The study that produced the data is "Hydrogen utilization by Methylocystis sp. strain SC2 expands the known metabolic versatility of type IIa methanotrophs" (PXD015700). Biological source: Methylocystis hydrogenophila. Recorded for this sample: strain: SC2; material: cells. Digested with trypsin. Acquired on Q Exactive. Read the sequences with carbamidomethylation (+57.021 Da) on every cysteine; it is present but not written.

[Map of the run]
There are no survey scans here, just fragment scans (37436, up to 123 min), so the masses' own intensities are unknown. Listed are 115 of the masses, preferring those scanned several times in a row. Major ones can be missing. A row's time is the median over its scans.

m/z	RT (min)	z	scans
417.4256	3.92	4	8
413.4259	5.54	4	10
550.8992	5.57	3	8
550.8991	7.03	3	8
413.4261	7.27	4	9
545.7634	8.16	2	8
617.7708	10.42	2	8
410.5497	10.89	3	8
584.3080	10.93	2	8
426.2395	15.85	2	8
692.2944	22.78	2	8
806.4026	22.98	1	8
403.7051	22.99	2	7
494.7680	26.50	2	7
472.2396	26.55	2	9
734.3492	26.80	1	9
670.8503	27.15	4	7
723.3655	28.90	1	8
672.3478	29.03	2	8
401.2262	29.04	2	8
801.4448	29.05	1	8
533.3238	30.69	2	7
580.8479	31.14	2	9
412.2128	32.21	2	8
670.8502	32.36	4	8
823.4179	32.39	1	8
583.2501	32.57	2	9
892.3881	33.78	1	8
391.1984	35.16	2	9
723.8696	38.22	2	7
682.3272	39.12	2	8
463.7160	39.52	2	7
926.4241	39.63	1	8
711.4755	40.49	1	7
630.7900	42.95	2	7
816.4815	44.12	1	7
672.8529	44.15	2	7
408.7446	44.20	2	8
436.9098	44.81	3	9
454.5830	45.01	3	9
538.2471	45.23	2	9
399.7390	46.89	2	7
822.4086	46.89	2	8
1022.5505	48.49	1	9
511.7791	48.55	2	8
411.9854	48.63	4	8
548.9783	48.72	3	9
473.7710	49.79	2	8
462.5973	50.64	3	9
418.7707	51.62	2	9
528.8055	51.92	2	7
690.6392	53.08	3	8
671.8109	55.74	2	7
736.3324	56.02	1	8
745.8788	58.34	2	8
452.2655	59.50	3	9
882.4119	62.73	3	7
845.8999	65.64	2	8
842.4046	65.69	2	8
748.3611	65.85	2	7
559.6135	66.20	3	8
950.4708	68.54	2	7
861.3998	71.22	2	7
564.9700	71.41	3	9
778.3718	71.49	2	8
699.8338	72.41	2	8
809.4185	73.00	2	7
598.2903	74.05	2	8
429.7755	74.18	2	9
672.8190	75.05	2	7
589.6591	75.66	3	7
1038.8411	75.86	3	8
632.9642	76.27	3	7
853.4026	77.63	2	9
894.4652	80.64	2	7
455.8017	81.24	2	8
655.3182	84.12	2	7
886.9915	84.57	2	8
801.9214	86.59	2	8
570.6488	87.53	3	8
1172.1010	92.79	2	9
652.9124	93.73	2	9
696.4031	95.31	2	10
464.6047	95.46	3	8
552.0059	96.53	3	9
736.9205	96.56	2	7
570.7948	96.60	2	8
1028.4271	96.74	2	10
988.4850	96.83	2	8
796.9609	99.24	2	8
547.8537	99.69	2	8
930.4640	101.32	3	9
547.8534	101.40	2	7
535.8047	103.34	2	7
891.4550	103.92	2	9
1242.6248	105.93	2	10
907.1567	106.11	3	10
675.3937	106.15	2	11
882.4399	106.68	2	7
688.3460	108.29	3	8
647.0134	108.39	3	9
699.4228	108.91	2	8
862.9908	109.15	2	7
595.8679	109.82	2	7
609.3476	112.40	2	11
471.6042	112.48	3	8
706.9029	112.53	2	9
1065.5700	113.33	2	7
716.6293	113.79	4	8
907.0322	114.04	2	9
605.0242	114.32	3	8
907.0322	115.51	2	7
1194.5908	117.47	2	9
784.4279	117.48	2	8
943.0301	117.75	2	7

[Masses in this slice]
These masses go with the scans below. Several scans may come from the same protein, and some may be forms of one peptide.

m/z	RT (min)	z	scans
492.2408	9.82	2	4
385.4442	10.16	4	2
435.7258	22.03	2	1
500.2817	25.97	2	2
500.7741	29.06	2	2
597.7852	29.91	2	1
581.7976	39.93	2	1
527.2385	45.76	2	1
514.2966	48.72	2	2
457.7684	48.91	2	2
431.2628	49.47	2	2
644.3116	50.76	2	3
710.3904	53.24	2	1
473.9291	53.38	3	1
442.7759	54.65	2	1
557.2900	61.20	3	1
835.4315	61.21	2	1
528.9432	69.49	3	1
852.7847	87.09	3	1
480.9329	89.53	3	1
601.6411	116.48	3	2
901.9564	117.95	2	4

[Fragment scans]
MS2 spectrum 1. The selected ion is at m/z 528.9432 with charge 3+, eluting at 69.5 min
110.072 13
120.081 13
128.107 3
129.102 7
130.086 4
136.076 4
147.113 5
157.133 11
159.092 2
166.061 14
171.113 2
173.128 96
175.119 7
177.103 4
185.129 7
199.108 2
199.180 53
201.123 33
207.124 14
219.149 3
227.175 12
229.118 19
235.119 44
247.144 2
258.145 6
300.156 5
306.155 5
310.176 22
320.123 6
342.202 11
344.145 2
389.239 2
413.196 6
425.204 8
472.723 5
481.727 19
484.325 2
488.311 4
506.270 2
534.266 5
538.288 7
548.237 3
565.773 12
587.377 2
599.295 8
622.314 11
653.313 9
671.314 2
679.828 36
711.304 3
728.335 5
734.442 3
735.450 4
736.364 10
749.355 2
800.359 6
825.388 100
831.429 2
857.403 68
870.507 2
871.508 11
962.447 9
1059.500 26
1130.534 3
Proposed peptide: LLDLAPHPEGGFYR - almost certain, 99%
Protein: Cupin domain-containing protein (F7D13_12335, A0ABX6EJ94, Methylocystis rosea)
Ions assigned:
110.07 imm. H
120.08 imm. F
136.08 imm. Y
157.13 LA-CO internal
175.12 y1
185.13 LA internal
199.18 a2
201.12 LD-CO internal
207.12 PH-CO internal
227.18 b2
229.12 LD internal
235.12 PH internal
300.16 DLA internal
306.16 APH internal
342.20 b3
413.20 y7 2+
472.72 y8-H2O 2+
481.73 y8 2+
565.77 y10 2+
599.30 y5
622.31 y11 2+
671.31 y12-NH3 2+
679.83 y12 2+
711.30 y6-NH3
728.34 y6
736.36 y13 2+
825.39 y7
962.45 y8
1059.50 y9
1130.53 y10

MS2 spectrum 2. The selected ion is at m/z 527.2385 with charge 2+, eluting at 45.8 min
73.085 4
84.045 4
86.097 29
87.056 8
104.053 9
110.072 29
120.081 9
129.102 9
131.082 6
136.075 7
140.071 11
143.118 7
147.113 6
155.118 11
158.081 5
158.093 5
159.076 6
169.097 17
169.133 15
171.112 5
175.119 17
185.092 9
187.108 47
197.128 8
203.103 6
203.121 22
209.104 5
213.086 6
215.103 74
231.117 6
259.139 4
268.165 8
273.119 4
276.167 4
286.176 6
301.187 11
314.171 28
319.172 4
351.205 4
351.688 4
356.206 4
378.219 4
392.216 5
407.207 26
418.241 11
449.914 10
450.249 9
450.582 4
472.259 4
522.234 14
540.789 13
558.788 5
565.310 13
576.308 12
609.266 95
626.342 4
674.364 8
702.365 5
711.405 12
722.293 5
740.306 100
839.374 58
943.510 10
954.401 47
Proposed peptide: VDVMSDMTR - almost certain, 99%
Protein: Glutamate synthase large subunit (gltB, A0ABX6ELV5, Methylocystis rosea)
Ions assigned:
104.05 imm. M
158.09 y1-NH3
175.12 y1
187.11 a2
203.12 VM-CO internal
215.10 b2
231.12 VM internal
259.14 y2-NH3
276.17 y2
286.18 a3
314.17 b3
407.21 y3
522.23 y4
609.27 y5
722.29 y6-H2O
740.31 y6
839.37 y7
954.40 y8

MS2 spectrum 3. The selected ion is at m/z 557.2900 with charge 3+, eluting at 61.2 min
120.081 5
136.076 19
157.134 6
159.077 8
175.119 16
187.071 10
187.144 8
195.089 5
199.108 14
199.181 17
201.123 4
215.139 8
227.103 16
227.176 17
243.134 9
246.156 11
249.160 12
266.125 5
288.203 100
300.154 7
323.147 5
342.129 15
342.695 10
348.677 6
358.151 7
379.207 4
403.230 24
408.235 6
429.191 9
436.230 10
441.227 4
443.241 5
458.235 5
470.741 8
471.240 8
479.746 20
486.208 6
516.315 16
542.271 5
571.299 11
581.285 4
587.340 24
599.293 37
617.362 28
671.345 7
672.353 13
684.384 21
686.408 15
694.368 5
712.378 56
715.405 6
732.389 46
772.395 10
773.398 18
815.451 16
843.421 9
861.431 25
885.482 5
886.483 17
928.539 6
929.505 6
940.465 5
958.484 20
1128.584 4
Proposed peptide: IYGHAGLPEDTIDIR - almost certain, 99%
Protein: Glutamate synthase large subunit (gltB, A0ABX6ELV5, Methylocystis rosea)
Ions assigned:
136.08 imm. Y
175.12 y1
187.14 TI-CO internal
195.09 GH internal
199.11 PE-CO internal
215.14 TI internal
227.10 PE internal
249.16 a2
266.13 GHA internal
288.20 y2
300.15 b6 2+
323.15 GHAG internal
342.13 PED internal
358.15 YGH internal
379.21 HAGL internal
403.23 y3
429.19 YGHA internal
443.24 a4
470.74 y8-H2O 2+
471.24 b4
479.75 y8 2+
516.32 y4
542.27 b5
571.30 a6
581.29 b6-H2O
599.29 b6
617.36 y5
684.38 a7
694.37 b7-H2O
712.38 b7
732.39 y6
843.42 y7-H2O
861.43 y7
940.47 y8-H2O
958.48 y8
1128.58 y10
Probable second peptide in the scan: LLLTGGVPDAR, charge 2, m/z 556.33; its peaks: b2 227.18, y2 246.16, y4 458.24, y7 671.35, y8 772.40, y9 885.48

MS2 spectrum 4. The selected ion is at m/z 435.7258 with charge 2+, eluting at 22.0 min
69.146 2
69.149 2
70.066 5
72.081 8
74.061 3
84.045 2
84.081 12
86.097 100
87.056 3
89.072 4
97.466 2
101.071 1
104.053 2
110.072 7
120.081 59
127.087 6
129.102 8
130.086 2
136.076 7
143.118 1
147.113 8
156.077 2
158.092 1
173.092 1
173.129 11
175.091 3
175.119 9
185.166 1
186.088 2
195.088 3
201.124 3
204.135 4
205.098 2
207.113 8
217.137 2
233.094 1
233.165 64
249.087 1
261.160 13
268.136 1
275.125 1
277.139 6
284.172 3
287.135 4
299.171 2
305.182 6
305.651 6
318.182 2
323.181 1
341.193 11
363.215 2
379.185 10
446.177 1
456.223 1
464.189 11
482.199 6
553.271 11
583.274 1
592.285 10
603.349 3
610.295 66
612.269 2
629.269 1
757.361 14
Proposed peptide: LFGPDGHK - almost certain, 99%
Protein: Phosphoglucosamine mutase (glmM, A0A3G8M6A3, Methylocystis rosea)
Ions assigned:
70.07 imm. P
84.08 imm. K-NH3
86.10 imm. L/I
110.07 imm. H
120.08 imm. F
129.10 y1-H2O
130.09 y1-NH3
147.11 y1
195.09 GH internal
205.10 FG internal
233.17 a2
261.16 b2
268.14 y5-H2O 2+
277.14 y5 2+
284.17 y2
305.65 y6 2+
318.18 b3
323.18 y3-H2O
341.19 y3
379.19 y7 2+
456.22 y4
553.27 y5
592.29 y6-H2O
610.30 y6
757.36 y7

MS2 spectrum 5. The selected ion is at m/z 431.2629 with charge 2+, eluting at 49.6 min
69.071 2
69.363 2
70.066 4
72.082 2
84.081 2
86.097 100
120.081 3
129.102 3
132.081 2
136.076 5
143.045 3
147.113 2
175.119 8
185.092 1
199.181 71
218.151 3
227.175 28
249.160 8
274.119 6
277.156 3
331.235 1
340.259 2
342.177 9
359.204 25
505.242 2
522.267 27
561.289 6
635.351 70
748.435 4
Proposed peptide: LIIYPSR - almost certain, 99%
Protein: Glutamate synthase large subunit (gltB, A0ABX6ELV5, Methylocystis rosea)
Ions assigned:
70.07 imm. P
86.10 imm. L/I
136.08 imm. Y
175.12 y1
185.09 PS internal
199.18 a2
227.18 b2
249.16 IY-CO internal
277.16 IY internal
340.26 b3
342.18 y3-NH3
359.20 y3
505.24 y4-NH3
522.27 y4
635.35 y5
748.44 y6

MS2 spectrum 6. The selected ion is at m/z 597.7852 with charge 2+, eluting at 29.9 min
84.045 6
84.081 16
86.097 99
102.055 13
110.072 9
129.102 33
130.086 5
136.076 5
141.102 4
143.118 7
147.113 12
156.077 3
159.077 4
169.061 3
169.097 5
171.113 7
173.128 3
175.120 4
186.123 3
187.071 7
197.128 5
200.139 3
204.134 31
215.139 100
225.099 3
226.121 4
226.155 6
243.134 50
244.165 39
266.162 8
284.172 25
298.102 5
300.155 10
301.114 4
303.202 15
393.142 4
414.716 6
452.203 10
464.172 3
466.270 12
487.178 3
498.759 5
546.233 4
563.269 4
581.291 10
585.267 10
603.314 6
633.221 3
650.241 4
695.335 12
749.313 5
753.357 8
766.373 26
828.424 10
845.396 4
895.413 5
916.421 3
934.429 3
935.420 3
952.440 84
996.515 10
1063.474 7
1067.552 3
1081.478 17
Proposed peptide: LEGEANDYVGK - almost certain, 99%
Protein: Glutamate synthase large subunit (gltB, A0ABX6ELV5, Methylocystis rosea)
Ions assigned:
84.05 imm. E-H2O
84.08 imm. K-NH3
86.10 imm. L/I
102.06 imm. E
129.10 y1-H2O
130.09 y1-NH3
136.08 imm. Y
147.11 y1
159.08 EG-CO internal
169.06 EG-H2O internal
186.12 y2-H2O
187.07 EG internal
204.13 y2
215.14 a2
243.13 b2
300.16 b3
301.11 AND internal
303.20 y3
393.14 NDY internal
466.27 y4
581.29 y5
695.34 y6
766.37 y7
895.41 y8
934.43 y9-H2O
952.44 y9
1063.47 y10-H2O
1081.48 y10
Probable second peptide in the scan: KAPAPQPFDPK, charge 2, m/z 598.33; its peaks: b2 200.14, y2 244.17, y5 603.31, y7 828.42, y9 996.52, y10 1067.55

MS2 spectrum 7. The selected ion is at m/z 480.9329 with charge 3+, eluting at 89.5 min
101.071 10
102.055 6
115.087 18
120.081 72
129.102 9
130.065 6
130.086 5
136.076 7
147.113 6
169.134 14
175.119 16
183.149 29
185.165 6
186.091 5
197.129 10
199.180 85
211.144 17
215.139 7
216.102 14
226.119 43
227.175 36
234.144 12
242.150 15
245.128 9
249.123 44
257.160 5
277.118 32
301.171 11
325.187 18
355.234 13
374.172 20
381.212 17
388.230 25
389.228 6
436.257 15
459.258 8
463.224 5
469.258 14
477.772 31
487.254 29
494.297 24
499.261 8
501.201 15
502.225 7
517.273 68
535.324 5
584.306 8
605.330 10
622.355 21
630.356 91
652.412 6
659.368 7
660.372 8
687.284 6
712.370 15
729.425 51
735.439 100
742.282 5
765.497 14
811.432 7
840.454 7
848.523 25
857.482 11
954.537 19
Proposed peptide: FEPLPQVLENVR - almost certain, 99%
Protein: Phosphoglucosamine mutase (glmM, A0A3G8M6A3, Methylocystis rosea)
Ions assigned:
101.07 imm. Q
102.06 imm. E
120.08 imm. F
175.12 y1
183.15 PL-CO internal
211.14 PL internal
226.12 PQ internal
249.12 a2
257.16 y2-NH3
277.12 b2
325.19 PQV internal
374.17 b3
388.23 y3
436.26 PLPQ internal
459.26 a4
469.26 y8-NH3 2+
477.77 y8 2+
487.25 b4
499.26 y4-H2O
517.27 y4
535.32 PLPQV internal
584.31 b5
630.36 y5
712.37 b6
729.43 y6
811.43 b7
840.45 y7-NH3
857.48 y7
954.54 y8
Probable second peptide in the scan: LLLQIFSK, charge 2, m/z 481.31; its peaks: y1 147.11, b2 227.18, y2 234.14, y3 381.21, y4 494.30, y5 622.36, y6 735.44, y7 848.52

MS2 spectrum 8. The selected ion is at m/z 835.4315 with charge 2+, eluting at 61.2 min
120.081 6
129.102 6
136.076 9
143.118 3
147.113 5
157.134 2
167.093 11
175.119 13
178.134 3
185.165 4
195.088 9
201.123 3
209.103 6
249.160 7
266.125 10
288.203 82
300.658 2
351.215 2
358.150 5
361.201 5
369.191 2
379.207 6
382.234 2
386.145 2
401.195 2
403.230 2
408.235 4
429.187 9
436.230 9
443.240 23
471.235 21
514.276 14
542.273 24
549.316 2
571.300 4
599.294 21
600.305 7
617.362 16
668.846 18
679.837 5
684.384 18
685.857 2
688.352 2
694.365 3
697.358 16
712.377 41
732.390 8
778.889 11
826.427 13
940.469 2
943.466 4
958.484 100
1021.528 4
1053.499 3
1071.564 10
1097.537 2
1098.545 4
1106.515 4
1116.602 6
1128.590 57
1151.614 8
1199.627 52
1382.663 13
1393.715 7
Same neutral mass as scan 3, in a different charge state and at about the same time. Shared peaks include scan 3's b7, y1, y2, y3, y5, y6, y8 and y10.
Proposed peptide: IYGHAGLPEDTIDIR - almost certain, 99%
Protein: Glutamate synthase large subunit (gltB, A0ABX6ELV5, Methylocystis rosea)
Ions assigned:
136.08 imm. Y
167.09 GH-CO internal
175.12 y1
195.09 GH internal
209.10 HA internal
249.16 a2
266.13 GHA internal
288.20 y2
358.15 YGH internal
379.21 HAGL internal
403.23 y3
429.19 YGHA internal
443.24 a4
471.24 b4
514.28 a5
542.27 b5
571.30 a6
599.29 b6
617.36 y5
668.85 y12 2+
684.38 a7
688.35 y13-H2O 2+
694.37 b7-H2O
697.36 y13 2+
712.38 b7
732.39 y6
778.89 y14 2+
826.43 parent-H2O 2+
940.47 y8-H2O
958.48 y8
1053.50 b10
1071.56 y9
1128.59 y10
1199.63 y11
1382.66 b13
1393.72 y13

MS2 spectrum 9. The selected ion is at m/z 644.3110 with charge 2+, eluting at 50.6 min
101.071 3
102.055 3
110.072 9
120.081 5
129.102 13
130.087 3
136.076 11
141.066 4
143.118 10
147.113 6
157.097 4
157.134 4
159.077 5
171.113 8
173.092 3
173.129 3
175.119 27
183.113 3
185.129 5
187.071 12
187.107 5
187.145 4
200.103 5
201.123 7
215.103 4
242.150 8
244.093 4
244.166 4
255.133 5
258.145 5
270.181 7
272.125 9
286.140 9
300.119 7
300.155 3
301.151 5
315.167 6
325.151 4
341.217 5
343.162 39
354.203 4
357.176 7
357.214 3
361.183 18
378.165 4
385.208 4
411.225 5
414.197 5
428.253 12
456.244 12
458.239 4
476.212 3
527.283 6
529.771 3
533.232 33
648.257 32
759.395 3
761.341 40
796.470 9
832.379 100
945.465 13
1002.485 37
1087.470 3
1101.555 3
Proposed peptide: ADVGIALDGDADR - almost certain, 99%
Protein: Phosphoglucosamine mutase (glmM, A0A3G8M6A3, Methylocystis rosea)
Ions assigned:
129.10 VG-CO internal
143.12 GI-CO internal
157.10 VG internal
157.13 IA-CO internal
159.08 a2
171.11 GI internal
175.12 y1
185.13 IA internal
187.07 b2
187.11 DV-CO internal
215.10 DV internal
242.15 GIA internal
244.09 GDA internal
258.15 a3
270.18 VGI internal
272.13 DVG internal
286.14 b3
300.16 ALD internal
315.17 a4
325.15 b4-H2O
341.22 VGIA internal
343.16 b4
357.18 ALDG internal
361.18 y3
385.21 DVGI internal
428.25 a5
456.24 b5
476.21 y4
527.28 b6
533.23 y5
648.26 y6
761.34 y7
832.38 y8
945.47 y9
1002.49 y10
1101.56 y11

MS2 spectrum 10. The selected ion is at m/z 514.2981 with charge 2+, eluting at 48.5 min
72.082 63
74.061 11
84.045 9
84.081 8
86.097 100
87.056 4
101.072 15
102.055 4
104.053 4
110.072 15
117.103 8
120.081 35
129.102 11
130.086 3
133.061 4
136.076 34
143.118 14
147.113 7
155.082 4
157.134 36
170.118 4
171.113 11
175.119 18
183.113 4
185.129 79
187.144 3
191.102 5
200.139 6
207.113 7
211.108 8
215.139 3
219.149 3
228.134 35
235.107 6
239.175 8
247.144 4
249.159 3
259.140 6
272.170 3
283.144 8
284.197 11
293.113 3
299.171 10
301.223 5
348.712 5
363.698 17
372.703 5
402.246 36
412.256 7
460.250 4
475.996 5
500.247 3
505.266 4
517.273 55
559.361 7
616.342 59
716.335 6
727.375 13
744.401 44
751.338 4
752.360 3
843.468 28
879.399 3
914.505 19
Proposed peptide: IAVQVDGGLR - almost certain, 99%
Protein: Glutamate synthase large subunit (gltB, A0ABX6ELV5, Methylocystis rosea)
Ions assigned:
72.08 imm. V
84.05 imm. Q-NH3
86.10 imm. L/I
101.07 imm. Q
143.12 AV-CO internal
157.13 a2
171.11 AV internal
175.12 y1
185.13 b2
200.14 VQ-CO internal
228.13 VQ internal
259.14 y5 2+
284.20 b3
299.17 AVQ internal
363.70 y7-H2O 2+
372.70 y7 2+
402.25 y4
412.26 b4
500.25 y5-NH3
517.27 y5
616.34 y6
727.38 y7-NH3
744.40 y7
843.47 y8
914.51 y9

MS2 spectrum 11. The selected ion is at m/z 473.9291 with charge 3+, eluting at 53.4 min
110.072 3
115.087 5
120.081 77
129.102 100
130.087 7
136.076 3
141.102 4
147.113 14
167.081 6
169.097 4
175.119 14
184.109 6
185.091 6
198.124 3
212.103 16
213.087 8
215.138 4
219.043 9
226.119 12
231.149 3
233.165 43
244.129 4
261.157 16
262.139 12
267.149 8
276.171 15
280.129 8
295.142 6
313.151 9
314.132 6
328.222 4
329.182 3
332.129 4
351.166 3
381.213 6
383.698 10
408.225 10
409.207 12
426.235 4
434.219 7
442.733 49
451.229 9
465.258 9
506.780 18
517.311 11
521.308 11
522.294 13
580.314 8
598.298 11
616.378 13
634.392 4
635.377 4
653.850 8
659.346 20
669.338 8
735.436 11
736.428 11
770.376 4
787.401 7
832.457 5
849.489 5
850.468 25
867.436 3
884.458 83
Proposed peptide: LFFKPQGEGGAIR - almost certain, 99%
Protein: Glutamate synthase large subunit (gltB, A0ABX6ELV5, Methylocystis rosea)
Ions assigned:
120.08 imm. F
175.12 y1
198.12 PQ-CO internal
226.12 PQ internal
233.17 a2
261.16 b2
267.15 FF-CO internal
276.17 FK internal
295.14 FF internal
408.23 b3
434.22 y9-NH3 2+
442.73 y9 2+
506.78 y10 2+
580.31 y11 2+
653.85 y12 2+
659.35 y7
770.38 y8-NH3
787.40 y8
867.44 y9-NH3
884.46 y9

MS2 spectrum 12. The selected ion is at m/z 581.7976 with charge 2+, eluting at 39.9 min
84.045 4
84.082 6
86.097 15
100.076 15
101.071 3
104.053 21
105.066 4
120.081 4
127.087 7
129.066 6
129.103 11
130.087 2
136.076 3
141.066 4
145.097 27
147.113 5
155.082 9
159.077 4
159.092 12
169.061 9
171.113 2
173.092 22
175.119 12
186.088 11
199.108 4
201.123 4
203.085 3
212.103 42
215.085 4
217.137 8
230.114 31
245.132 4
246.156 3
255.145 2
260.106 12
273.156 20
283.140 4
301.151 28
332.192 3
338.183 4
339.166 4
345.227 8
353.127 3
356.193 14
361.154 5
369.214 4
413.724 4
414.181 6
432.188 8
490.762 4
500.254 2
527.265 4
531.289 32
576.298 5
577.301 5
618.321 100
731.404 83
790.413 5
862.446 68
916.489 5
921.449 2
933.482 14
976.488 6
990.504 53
Proposed peptide: ATGAMLSGEVAR - almost certain, 99%
Protein: Glutamate synthase large subunit (gltB, A0ABX6ELV5, Methylocystis rosea)
Ions assigned:
84.05 imm. E-H2O
86.10 imm. L/I
101.07 GA-CO internal
104.05 imm. M
129.07 GA internal
141.07 TG-H2O internal
145.10 a2
155.08 b2-H2O
159.08 TG internal
171.11 VA internal
173.09 b2
175.12 y1
201.12 LS internal
203.09 AM internal
212.10 b3-H2O
217.14 ML-CO internal
230.11 b3
245.13 ML internal
246.16 y2
260.11 GAM internal
273.16 a4
283.14 b4-H2O
301.15 b4
345.23 y3
361.15 TGAM internal
414.18 b5-H2O
432.19 b5
527.27 b6-H2O
531.29 y5
618.32 y6
731.40 y7
862.45 y8
933.48 y9
990.50 y10

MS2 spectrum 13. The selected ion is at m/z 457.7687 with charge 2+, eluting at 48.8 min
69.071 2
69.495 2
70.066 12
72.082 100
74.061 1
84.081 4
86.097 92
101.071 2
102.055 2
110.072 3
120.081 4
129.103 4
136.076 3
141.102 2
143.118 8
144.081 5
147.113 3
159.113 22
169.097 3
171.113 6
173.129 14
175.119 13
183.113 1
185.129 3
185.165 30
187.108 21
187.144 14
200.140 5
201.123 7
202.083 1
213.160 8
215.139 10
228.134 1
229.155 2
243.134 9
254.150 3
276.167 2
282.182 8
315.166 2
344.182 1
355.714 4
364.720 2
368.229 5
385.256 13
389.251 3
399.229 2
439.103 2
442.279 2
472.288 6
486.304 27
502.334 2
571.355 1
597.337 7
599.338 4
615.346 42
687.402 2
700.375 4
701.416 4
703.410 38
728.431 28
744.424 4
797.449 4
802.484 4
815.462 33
Proposed peptide: VSIETPIR - almost certain, 98%
Protein: Glutamate synthase large subunit (gltB, A0ABX6ELV5, Methylocystis rosea)
Ions assigned:
70.07 imm. P
72.08 imm. V
74.06 imm. T
86.10 imm. L/I
102.06 imm. E
159.11 a2
169.10 b2-H2O
173.13 SI-CO internal
175.12 y1
183.11 SI-H2O internal
187.11 b2
201.12 SI internal
215.14 IE-CO internal
243.13 IE internal
282.18 b3-H2O
344.18 IET internal
355.71 y6-H2O 2+
364.72 y6 2+
368.23 y3-NH3
385.26 y3
399.23 y7-H2O 2+
486.30 y4
597.34 y5-H2O
615.35 y5
728.43 y6
797.45 y7-H2O
815.46 y7
Probable second peptide in the scan: LVSNLITR, charge 2, m/z 458.28; its peaks: b2 213.16, y2 276.17, y3 389.25, y4 502.33, y6 703.41, y7 802.48

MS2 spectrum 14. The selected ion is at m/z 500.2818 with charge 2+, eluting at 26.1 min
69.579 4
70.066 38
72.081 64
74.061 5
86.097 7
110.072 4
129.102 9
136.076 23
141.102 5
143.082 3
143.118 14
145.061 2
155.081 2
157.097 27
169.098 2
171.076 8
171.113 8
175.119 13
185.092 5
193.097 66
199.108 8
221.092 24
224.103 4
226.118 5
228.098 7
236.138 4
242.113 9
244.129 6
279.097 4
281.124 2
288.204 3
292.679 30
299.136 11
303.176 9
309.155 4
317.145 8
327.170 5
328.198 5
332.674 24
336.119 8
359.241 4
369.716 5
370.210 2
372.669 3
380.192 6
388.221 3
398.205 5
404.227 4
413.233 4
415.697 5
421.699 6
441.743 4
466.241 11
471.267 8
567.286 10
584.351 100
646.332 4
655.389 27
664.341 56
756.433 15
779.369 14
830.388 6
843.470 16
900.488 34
Proposed peptide: VGSTAPQALR - almost certain, 99%
Protein: Phosphoglucosamine mutase (glmM, A0A3G8M6A3, Methylocystis rosea)
Ions assigned:
70.07 imm. P
72.08 imm. V
74.06 imm. T
86.10 imm. L/I
129.10 a2
141.10 AP-CO internal
145.06 GS internal
157.10 b2
169.10 AP internal
175.12 y1
226.12 b3-H2O
244.13 b3
288.20 y2
292.68 y5 2+
317.15 GSTA internal
327.17 b4-H2O
328.20 y6 2+
359.24 y3
369.72 y7-H2O 2+
370.21 y7-NH3 2+
398.21 b5-H2O
413.23 y8-H2O 2+
441.74 y9-H2O 2+
584.35 y5
655.39 y6
756.43 y7
843.47 y8
900.49 y9

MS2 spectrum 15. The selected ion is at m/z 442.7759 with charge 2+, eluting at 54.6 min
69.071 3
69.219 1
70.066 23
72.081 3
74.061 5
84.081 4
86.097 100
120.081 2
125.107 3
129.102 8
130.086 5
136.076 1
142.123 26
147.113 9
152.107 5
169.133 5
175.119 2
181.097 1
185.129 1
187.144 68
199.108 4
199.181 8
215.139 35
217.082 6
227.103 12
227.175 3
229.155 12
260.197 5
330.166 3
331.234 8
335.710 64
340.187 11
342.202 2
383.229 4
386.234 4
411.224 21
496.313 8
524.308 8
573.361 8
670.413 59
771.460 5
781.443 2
Proposed peptide: ITPELALK - almost certain, 99%
Protein: Phosphoglucosamine mutase (glmM, A0A3G8M6A3, Methylocystis rosea)
Ions assigned:
70.07 imm. P
74.06 imm. T
84.08 imm. K-NH3
86.10 imm. L/I
129.10 y1-H2O
130.09 y1-NH3
147.11 y1
181.10 TP-H2O internal
185.13 LA internal
187.14 a2
199.11 TP internal
215.14 b2
227.10 PE internal
260.20 y2
331.23 y3
335.71 y6 2+
340.19 PEL internal
386.23 y7 2+
411.22 PELA internal
524.31 PELAL internal
573.36 y5
670.41 y6
771.46 y7

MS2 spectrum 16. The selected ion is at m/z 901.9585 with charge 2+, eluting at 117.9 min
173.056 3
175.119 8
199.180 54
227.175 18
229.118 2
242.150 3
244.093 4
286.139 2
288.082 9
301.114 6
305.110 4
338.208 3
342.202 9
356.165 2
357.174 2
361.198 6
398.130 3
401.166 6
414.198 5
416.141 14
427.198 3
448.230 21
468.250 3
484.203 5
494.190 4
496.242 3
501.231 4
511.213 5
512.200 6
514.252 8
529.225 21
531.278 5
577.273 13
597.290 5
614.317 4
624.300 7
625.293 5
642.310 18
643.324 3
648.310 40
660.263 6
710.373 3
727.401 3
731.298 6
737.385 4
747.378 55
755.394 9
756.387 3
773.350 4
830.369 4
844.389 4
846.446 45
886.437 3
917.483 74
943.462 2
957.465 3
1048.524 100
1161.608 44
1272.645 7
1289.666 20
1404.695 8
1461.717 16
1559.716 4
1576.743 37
Proposed peptide: LIDGDQLMAVVAESWR - almost certain, 99%
Protein: Phosphoglucosamine mutase (glmM, A0A3G8M6A3, Methylocystis rosea)
Ions assigned:
173.06 DG internal
175.12 y1
199.18 a2
227.18 b2
229.12 ID internal
242.15 QL internal
244.09 DQ internal
286.14 IDG internal
288.08 DGD internal
301.11 GDQ internal
342.20 b3
357.17 DQL internal
361.20 y2
401.17 IDGD internal
414.20 GDQL internal
416.14 DGDQ internal
448.23 y3
496.24 b5-H2O
514.25 b5
577.27 y4
614.32 a6
624.30 b6-H2O
642.31 b6
648.31 y5
727.40 a7
737.39 b7-H2O
747.38 y6
755.39 b7
846.45 y7
886.44 b8
917.48 y8
957.47 b9
1048.52 y9
1161.61 y10
1272.65 y11-NH3
1289.67 y11
1404.70 y12
1461.72 y13
1559.72 y14-NH3
1576.74 y14

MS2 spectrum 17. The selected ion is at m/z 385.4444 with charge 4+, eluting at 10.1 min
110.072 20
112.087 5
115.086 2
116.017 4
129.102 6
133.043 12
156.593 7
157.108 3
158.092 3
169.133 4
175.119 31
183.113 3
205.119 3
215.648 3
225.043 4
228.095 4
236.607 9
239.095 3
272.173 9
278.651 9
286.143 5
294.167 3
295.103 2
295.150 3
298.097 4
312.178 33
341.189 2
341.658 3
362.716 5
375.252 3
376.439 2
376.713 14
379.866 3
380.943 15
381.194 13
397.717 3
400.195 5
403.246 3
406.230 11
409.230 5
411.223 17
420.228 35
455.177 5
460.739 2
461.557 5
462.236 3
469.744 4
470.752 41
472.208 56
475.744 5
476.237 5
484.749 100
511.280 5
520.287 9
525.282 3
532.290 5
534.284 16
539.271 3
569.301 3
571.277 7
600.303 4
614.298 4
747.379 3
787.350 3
Proposed peptide: RQ[Deamidated]NRPVSEVCHR - about even, 50%; else RQN[Deamidated]RPVSEVCHR - about even, 45%
Same sequence; the site is what is uncertain.
Protein: Phosphoglucosamine mutase (glmM, A0A3G8M6A3, Methylocystis rosea)
Ions assigned (top candidate):
110.07 imm. H
112.09 imm. R-NH3
133.04 imm. C(cam)
156.59 y2 2+
157.11 y1-H2O
158.09 y1-NH3
175.12 y1
228.10 y3-NH3 2+
236.61 y3 2+
278.65 b4 2+
286.14 y4 2+
294.17 y2-H2O
295.15 y2-NH3
298.10 CH internal
312.18 y2
341.66 y5-H2O 2+
376.71 b6 2+
380.94 parent-H2O 4+
381.19 parent-H2O 4+ isotope
400.20 b3
411.22 b7-H2O 2+
420.23 b7 2+
461.56 y11 3+
472.21 y3
475.74 b8-H2O 2+
476.24 b8-NH3 2+
484.75 b8 2+
525.28 b9-H2O 2+
534.28 b9 2+
539.27 b4-NH3
571.28 y4
614.30 b10 2+
787.35 y6

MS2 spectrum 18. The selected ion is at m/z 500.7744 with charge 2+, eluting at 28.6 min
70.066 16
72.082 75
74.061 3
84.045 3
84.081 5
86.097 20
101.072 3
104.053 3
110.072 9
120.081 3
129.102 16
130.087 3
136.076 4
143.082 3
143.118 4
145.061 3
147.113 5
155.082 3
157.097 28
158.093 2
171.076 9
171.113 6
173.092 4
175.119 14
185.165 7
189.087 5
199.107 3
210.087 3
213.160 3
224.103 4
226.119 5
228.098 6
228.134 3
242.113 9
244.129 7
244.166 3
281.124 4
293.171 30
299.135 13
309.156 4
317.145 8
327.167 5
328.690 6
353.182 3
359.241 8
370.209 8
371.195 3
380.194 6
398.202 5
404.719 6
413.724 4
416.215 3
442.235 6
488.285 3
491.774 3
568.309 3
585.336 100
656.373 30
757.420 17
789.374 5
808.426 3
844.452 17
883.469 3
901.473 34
Relative to scan 14, the neutral mass is about 0.99 Da heavier. Shared peaks include that scan's b2, b3, y1 and y3. Shifted by that mass, divided by the ion's charge: that scan's y5 to 585.34, y5 2+ to 293.17, y6 to 656.37, y6 2+ to 328.69, y7 to 757.42.
Proposed peptide: VGSTAPQ[Deamidated]ALR - almost certain, 98%
Protein: Phosphoglucosamine mutase (glmM, A0A3G8M6A3, Methylocystis rosea)
Ions assigned:
70.07 imm. P
72.08 imm. V
74.06 imm. T
86.10 imm. L/I
129.10 a2
145.06 GS internal
155.08 TA-H2O internal
157.10 b2
158.09 y1-NH3
171.08 ST-H2O internal
173.09 TA internal
175.12 y1
189.09 ST internal
226.12 b3-H2O
244.13 b3
293.17 y5 2+
317.15 GSTA internal
327.17 b4-H2O
328.69 y6 2+
359.24 y3
370.21 y7-H2O 2+
398.20 b5-H2O
413.72 y8-H2O 2+
416.22 b5
442.24 y9-H2O 2+
488.29 y4
491.77 parent-H2O 2+
568.31 y5-NH3
585.34 y5
656.37 y6
757.42 y7
808.43 b9-H2O
844.45 y8
883.47 y9-H2O
901.47 y9

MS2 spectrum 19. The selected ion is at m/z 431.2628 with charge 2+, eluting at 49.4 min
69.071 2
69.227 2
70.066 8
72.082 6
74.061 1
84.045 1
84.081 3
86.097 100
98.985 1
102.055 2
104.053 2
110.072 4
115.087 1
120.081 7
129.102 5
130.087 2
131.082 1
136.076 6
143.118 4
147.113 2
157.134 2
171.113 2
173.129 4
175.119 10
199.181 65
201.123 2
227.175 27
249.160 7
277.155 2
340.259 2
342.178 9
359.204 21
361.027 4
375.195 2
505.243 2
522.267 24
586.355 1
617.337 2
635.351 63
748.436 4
The same precursor as scan 5 and at about the same time. The peaks in common include that scan's b2, b3, y1, y3, y4, y5 and y6.
Proposed peptide: LIIYPSR - almost certain, 98%
Protein: Glutamate synthase large subunit (gltB, A0ABX6ELV5, Methylocystis rosea)
Ions assigned:
70.07 imm. P
86.10 imm. L/I
136.08 imm. Y
175.12 y1
199.18 a2
227.18 b2
249.16 IY-CO internal
277.16 IY internal
340.26 b3
342.18 y3-NH3
359.20 y3
505.24 y4-NH3
522.27 y4
617.34 y5-H2O
635.35 y5
748.44 y6

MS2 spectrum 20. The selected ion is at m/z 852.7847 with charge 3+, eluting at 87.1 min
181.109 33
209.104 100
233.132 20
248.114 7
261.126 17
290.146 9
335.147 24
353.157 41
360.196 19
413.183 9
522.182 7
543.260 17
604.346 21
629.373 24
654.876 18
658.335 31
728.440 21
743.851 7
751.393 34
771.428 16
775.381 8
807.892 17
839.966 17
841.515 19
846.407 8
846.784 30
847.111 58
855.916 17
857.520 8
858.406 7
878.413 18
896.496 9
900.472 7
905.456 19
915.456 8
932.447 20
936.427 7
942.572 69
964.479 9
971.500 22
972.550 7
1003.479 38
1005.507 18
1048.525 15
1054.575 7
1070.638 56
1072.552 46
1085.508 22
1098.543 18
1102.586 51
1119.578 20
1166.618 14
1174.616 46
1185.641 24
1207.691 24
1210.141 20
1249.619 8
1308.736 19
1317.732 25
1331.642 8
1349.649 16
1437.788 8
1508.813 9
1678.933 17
Proposed peptide: HAGSPWEIGLAETHQTLVLNNLR - almost certain, 99%
Protein: Glutamate synthase large subunit (gltB, A0ABX6ELV5, Methylocystis rosea)
Ions assigned:
181.11 a2
209.10 b2
248.11 b3-H2O
335.15 b4-H2O
353.16 b4
413.18 PWE internal
604.35 y10 2+
629.37 y5
654.88 y11 2+
728.44 y6
743.85 b14 2+
807.89 b15 2+
839.97 y15 2+
841.52 y7
846.78 parent-H2O 3+
847.11 parent-NH3 3+
858.41 b16 2+
878.41 b8
896.50 y16 2+
942.57 y8
964.48 b18 2+
1048.53 b10
1070.64 y9
1102.59 y19 2+
1119.58 b11
1174.62 y21 2+
1207.69 y10
1210.14 y22 2+
1308.74 y11
1331.64 b13-H2O
1349.65 b13
1437.79 y12
1508.81 y13
1678.93 y15

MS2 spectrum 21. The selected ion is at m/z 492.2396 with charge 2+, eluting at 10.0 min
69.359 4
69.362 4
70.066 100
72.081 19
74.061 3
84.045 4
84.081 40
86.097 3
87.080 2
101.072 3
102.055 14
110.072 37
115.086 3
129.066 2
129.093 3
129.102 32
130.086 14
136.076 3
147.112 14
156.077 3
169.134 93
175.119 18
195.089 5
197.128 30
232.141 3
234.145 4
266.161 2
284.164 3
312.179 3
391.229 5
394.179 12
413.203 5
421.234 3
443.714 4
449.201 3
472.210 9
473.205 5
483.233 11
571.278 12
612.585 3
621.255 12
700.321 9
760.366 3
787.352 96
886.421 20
Proposed peptide: PVSEVCHR - almost certain, 99%
Protein: Phosphoglucosamine mutase (glmM, A0A3G8M6A3, Methylocystis rosea)
Ions assigned:
70.07 imm. P
72.08 imm. V
84.05 imm. E-H2O
102.06 imm. E
110.07 imm. H
169.13 a2
175.12 y1
197.13 b2
284.16 b3
312.18 y2
394.18 y6 2+
413.20 b4
443.71 y7 2+
472.21 y3
483.23 parent-H2O 2+
571.28 y4
700.32 y5
787.35 y6
886.42 y7

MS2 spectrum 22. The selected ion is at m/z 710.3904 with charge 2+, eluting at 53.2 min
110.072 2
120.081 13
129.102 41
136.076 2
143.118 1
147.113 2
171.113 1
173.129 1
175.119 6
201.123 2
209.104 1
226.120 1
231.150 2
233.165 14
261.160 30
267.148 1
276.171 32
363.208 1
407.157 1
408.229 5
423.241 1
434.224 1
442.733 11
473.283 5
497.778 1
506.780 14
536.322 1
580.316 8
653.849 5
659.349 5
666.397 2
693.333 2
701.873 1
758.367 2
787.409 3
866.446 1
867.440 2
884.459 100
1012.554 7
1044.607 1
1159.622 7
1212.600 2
Same neutral mass as scan 11, at another charge and at about the same time. Shared peaks include that scan's y1, y7, y8, y9, y9 2+, y10 2+, y11 2+ and y12 2+.
Proposed peptide: LFFKPQGEGGAIR - almost certain, 99%
Protein: Glutamate synthase large subunit (gltB, A0ABX6ELV5, Methylocystis rosea)
Ions assigned:
120.08 imm. F
175.12 y1
226.12 PQ internal
233.17 a2
261.16 b2
276.17 FK internal
408.23 b3
423.24 FFK internal
434.22 y9-NH3 2+
442.73 y9 2+
473.28 y5
497.78 y10-H2O 2+
506.78 y10 2+
536.32 b4
580.32 y11 2+
653.85 y12 2+
659.35 y7
701.87 parent-NH3 2+
787.41 y8
866.45 y9-H2O
867.44 y9-NH3
884.46 y9
1012.55 y10
1159.62 y11

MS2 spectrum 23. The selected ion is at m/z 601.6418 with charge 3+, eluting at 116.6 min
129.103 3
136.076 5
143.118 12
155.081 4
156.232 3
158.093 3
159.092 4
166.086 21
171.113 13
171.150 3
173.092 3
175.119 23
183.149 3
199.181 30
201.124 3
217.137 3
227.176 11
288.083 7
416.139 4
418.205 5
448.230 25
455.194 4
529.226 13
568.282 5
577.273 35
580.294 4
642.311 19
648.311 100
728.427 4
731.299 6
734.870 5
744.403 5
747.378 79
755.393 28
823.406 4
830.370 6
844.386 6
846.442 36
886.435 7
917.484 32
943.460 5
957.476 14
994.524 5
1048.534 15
The same neutral mass as scan 16, in a different charge state. The peaks in common include that scan's y1, y3, y4, y5, y6, y7, y8 and y9.
Proposed peptide: LIDGDQLMAVVAESWR - almost certain, 99%
Protein: Phosphoglucosamine mutase (glmM, A0A3G8M6A3, Methylocystis rosea)
Ions assigned:
143.12 AV-CO internal
158.09 y1-NH3
159.09 imm. W
171.11 AV internal
175.12 y1
199.18 a2
227.18 b2
288.08 DGD internal
416.14 DGDQ internal
448.23 y3
577.27 y4
642.31 b6
648.31 y5
747.38 y6
755.39 b7
846.44 y7
886.44 b8
917.48 y8
957.48 b9
1048.53 y9

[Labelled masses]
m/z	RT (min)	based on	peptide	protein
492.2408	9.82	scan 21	PVSEVCHR	glmM
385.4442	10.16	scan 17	RQ[Deamidated]NRPVSEVCHR (site uncertain)	glmM
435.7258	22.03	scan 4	LFGPDGHK	glmM
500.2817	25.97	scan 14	VGSTAPQALR	glmM
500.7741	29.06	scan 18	VGSTAPQ[Deamidated]ALR	glmM
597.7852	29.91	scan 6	LEGEANDYVGK	gltB
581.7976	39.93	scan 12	ATGAMLSGEVAR	gltB
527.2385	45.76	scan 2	VDVMSDMTR	gltB
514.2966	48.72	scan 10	IAVQVDGGLR	gltB
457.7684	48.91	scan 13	VSIETPIR	gltB
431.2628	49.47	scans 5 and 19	LIIYPSR	gltB
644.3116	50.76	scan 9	ADVGIALDGDADR	glmM
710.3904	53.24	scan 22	LFFKPQGEGGAIR	gltB
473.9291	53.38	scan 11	LFFKPQGEGGAIR	gltB
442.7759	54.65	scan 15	ITPELALK	glmM
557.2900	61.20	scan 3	IYGHAGLPEDTIDIR	gltB
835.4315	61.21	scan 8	IYGHAGLPEDTIDIR	gltB
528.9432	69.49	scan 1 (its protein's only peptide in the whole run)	LLDLAPHPEGGFYR	Cupin domain-containing protein (A0ABX6EJ94) (rests on one peptide)
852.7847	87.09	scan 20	HAGSPWEIGLAETHQTLVLNNLR	gltB
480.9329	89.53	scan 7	FEPLPQVLENVR	glmM
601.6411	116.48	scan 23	LIDGDQLMAVVAESWR	glmM
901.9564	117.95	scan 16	LIDGDQLMAVVAESWR	glmM

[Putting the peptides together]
- Scans 2, 3, 5, 6, 8, 10, 11, 12, 13, 19, 20 and 22: 9 peptides of Glutamate synthase large subunit (gltB, A0ABX6ELV5, Methylocystis rosea). These scans cover residues 1090-1112, 1115-1124, 1237-1249, 1280-1287, 1292-1318, 1339-1349, 1356-1362 and 1490-1498 of its 1564 residues.
- Scans 4, 7, 9, 14, 15, 16, 17, 18, 21 and 23: 8 peptides of Phosphoglucosamine mutase (glmM, A0A3G8M6A3, Methylocystis rosea). These scans cover residues 19-26, 112-119, 218-227, 235-247, 257-272 and 356-379 of its 448 residues.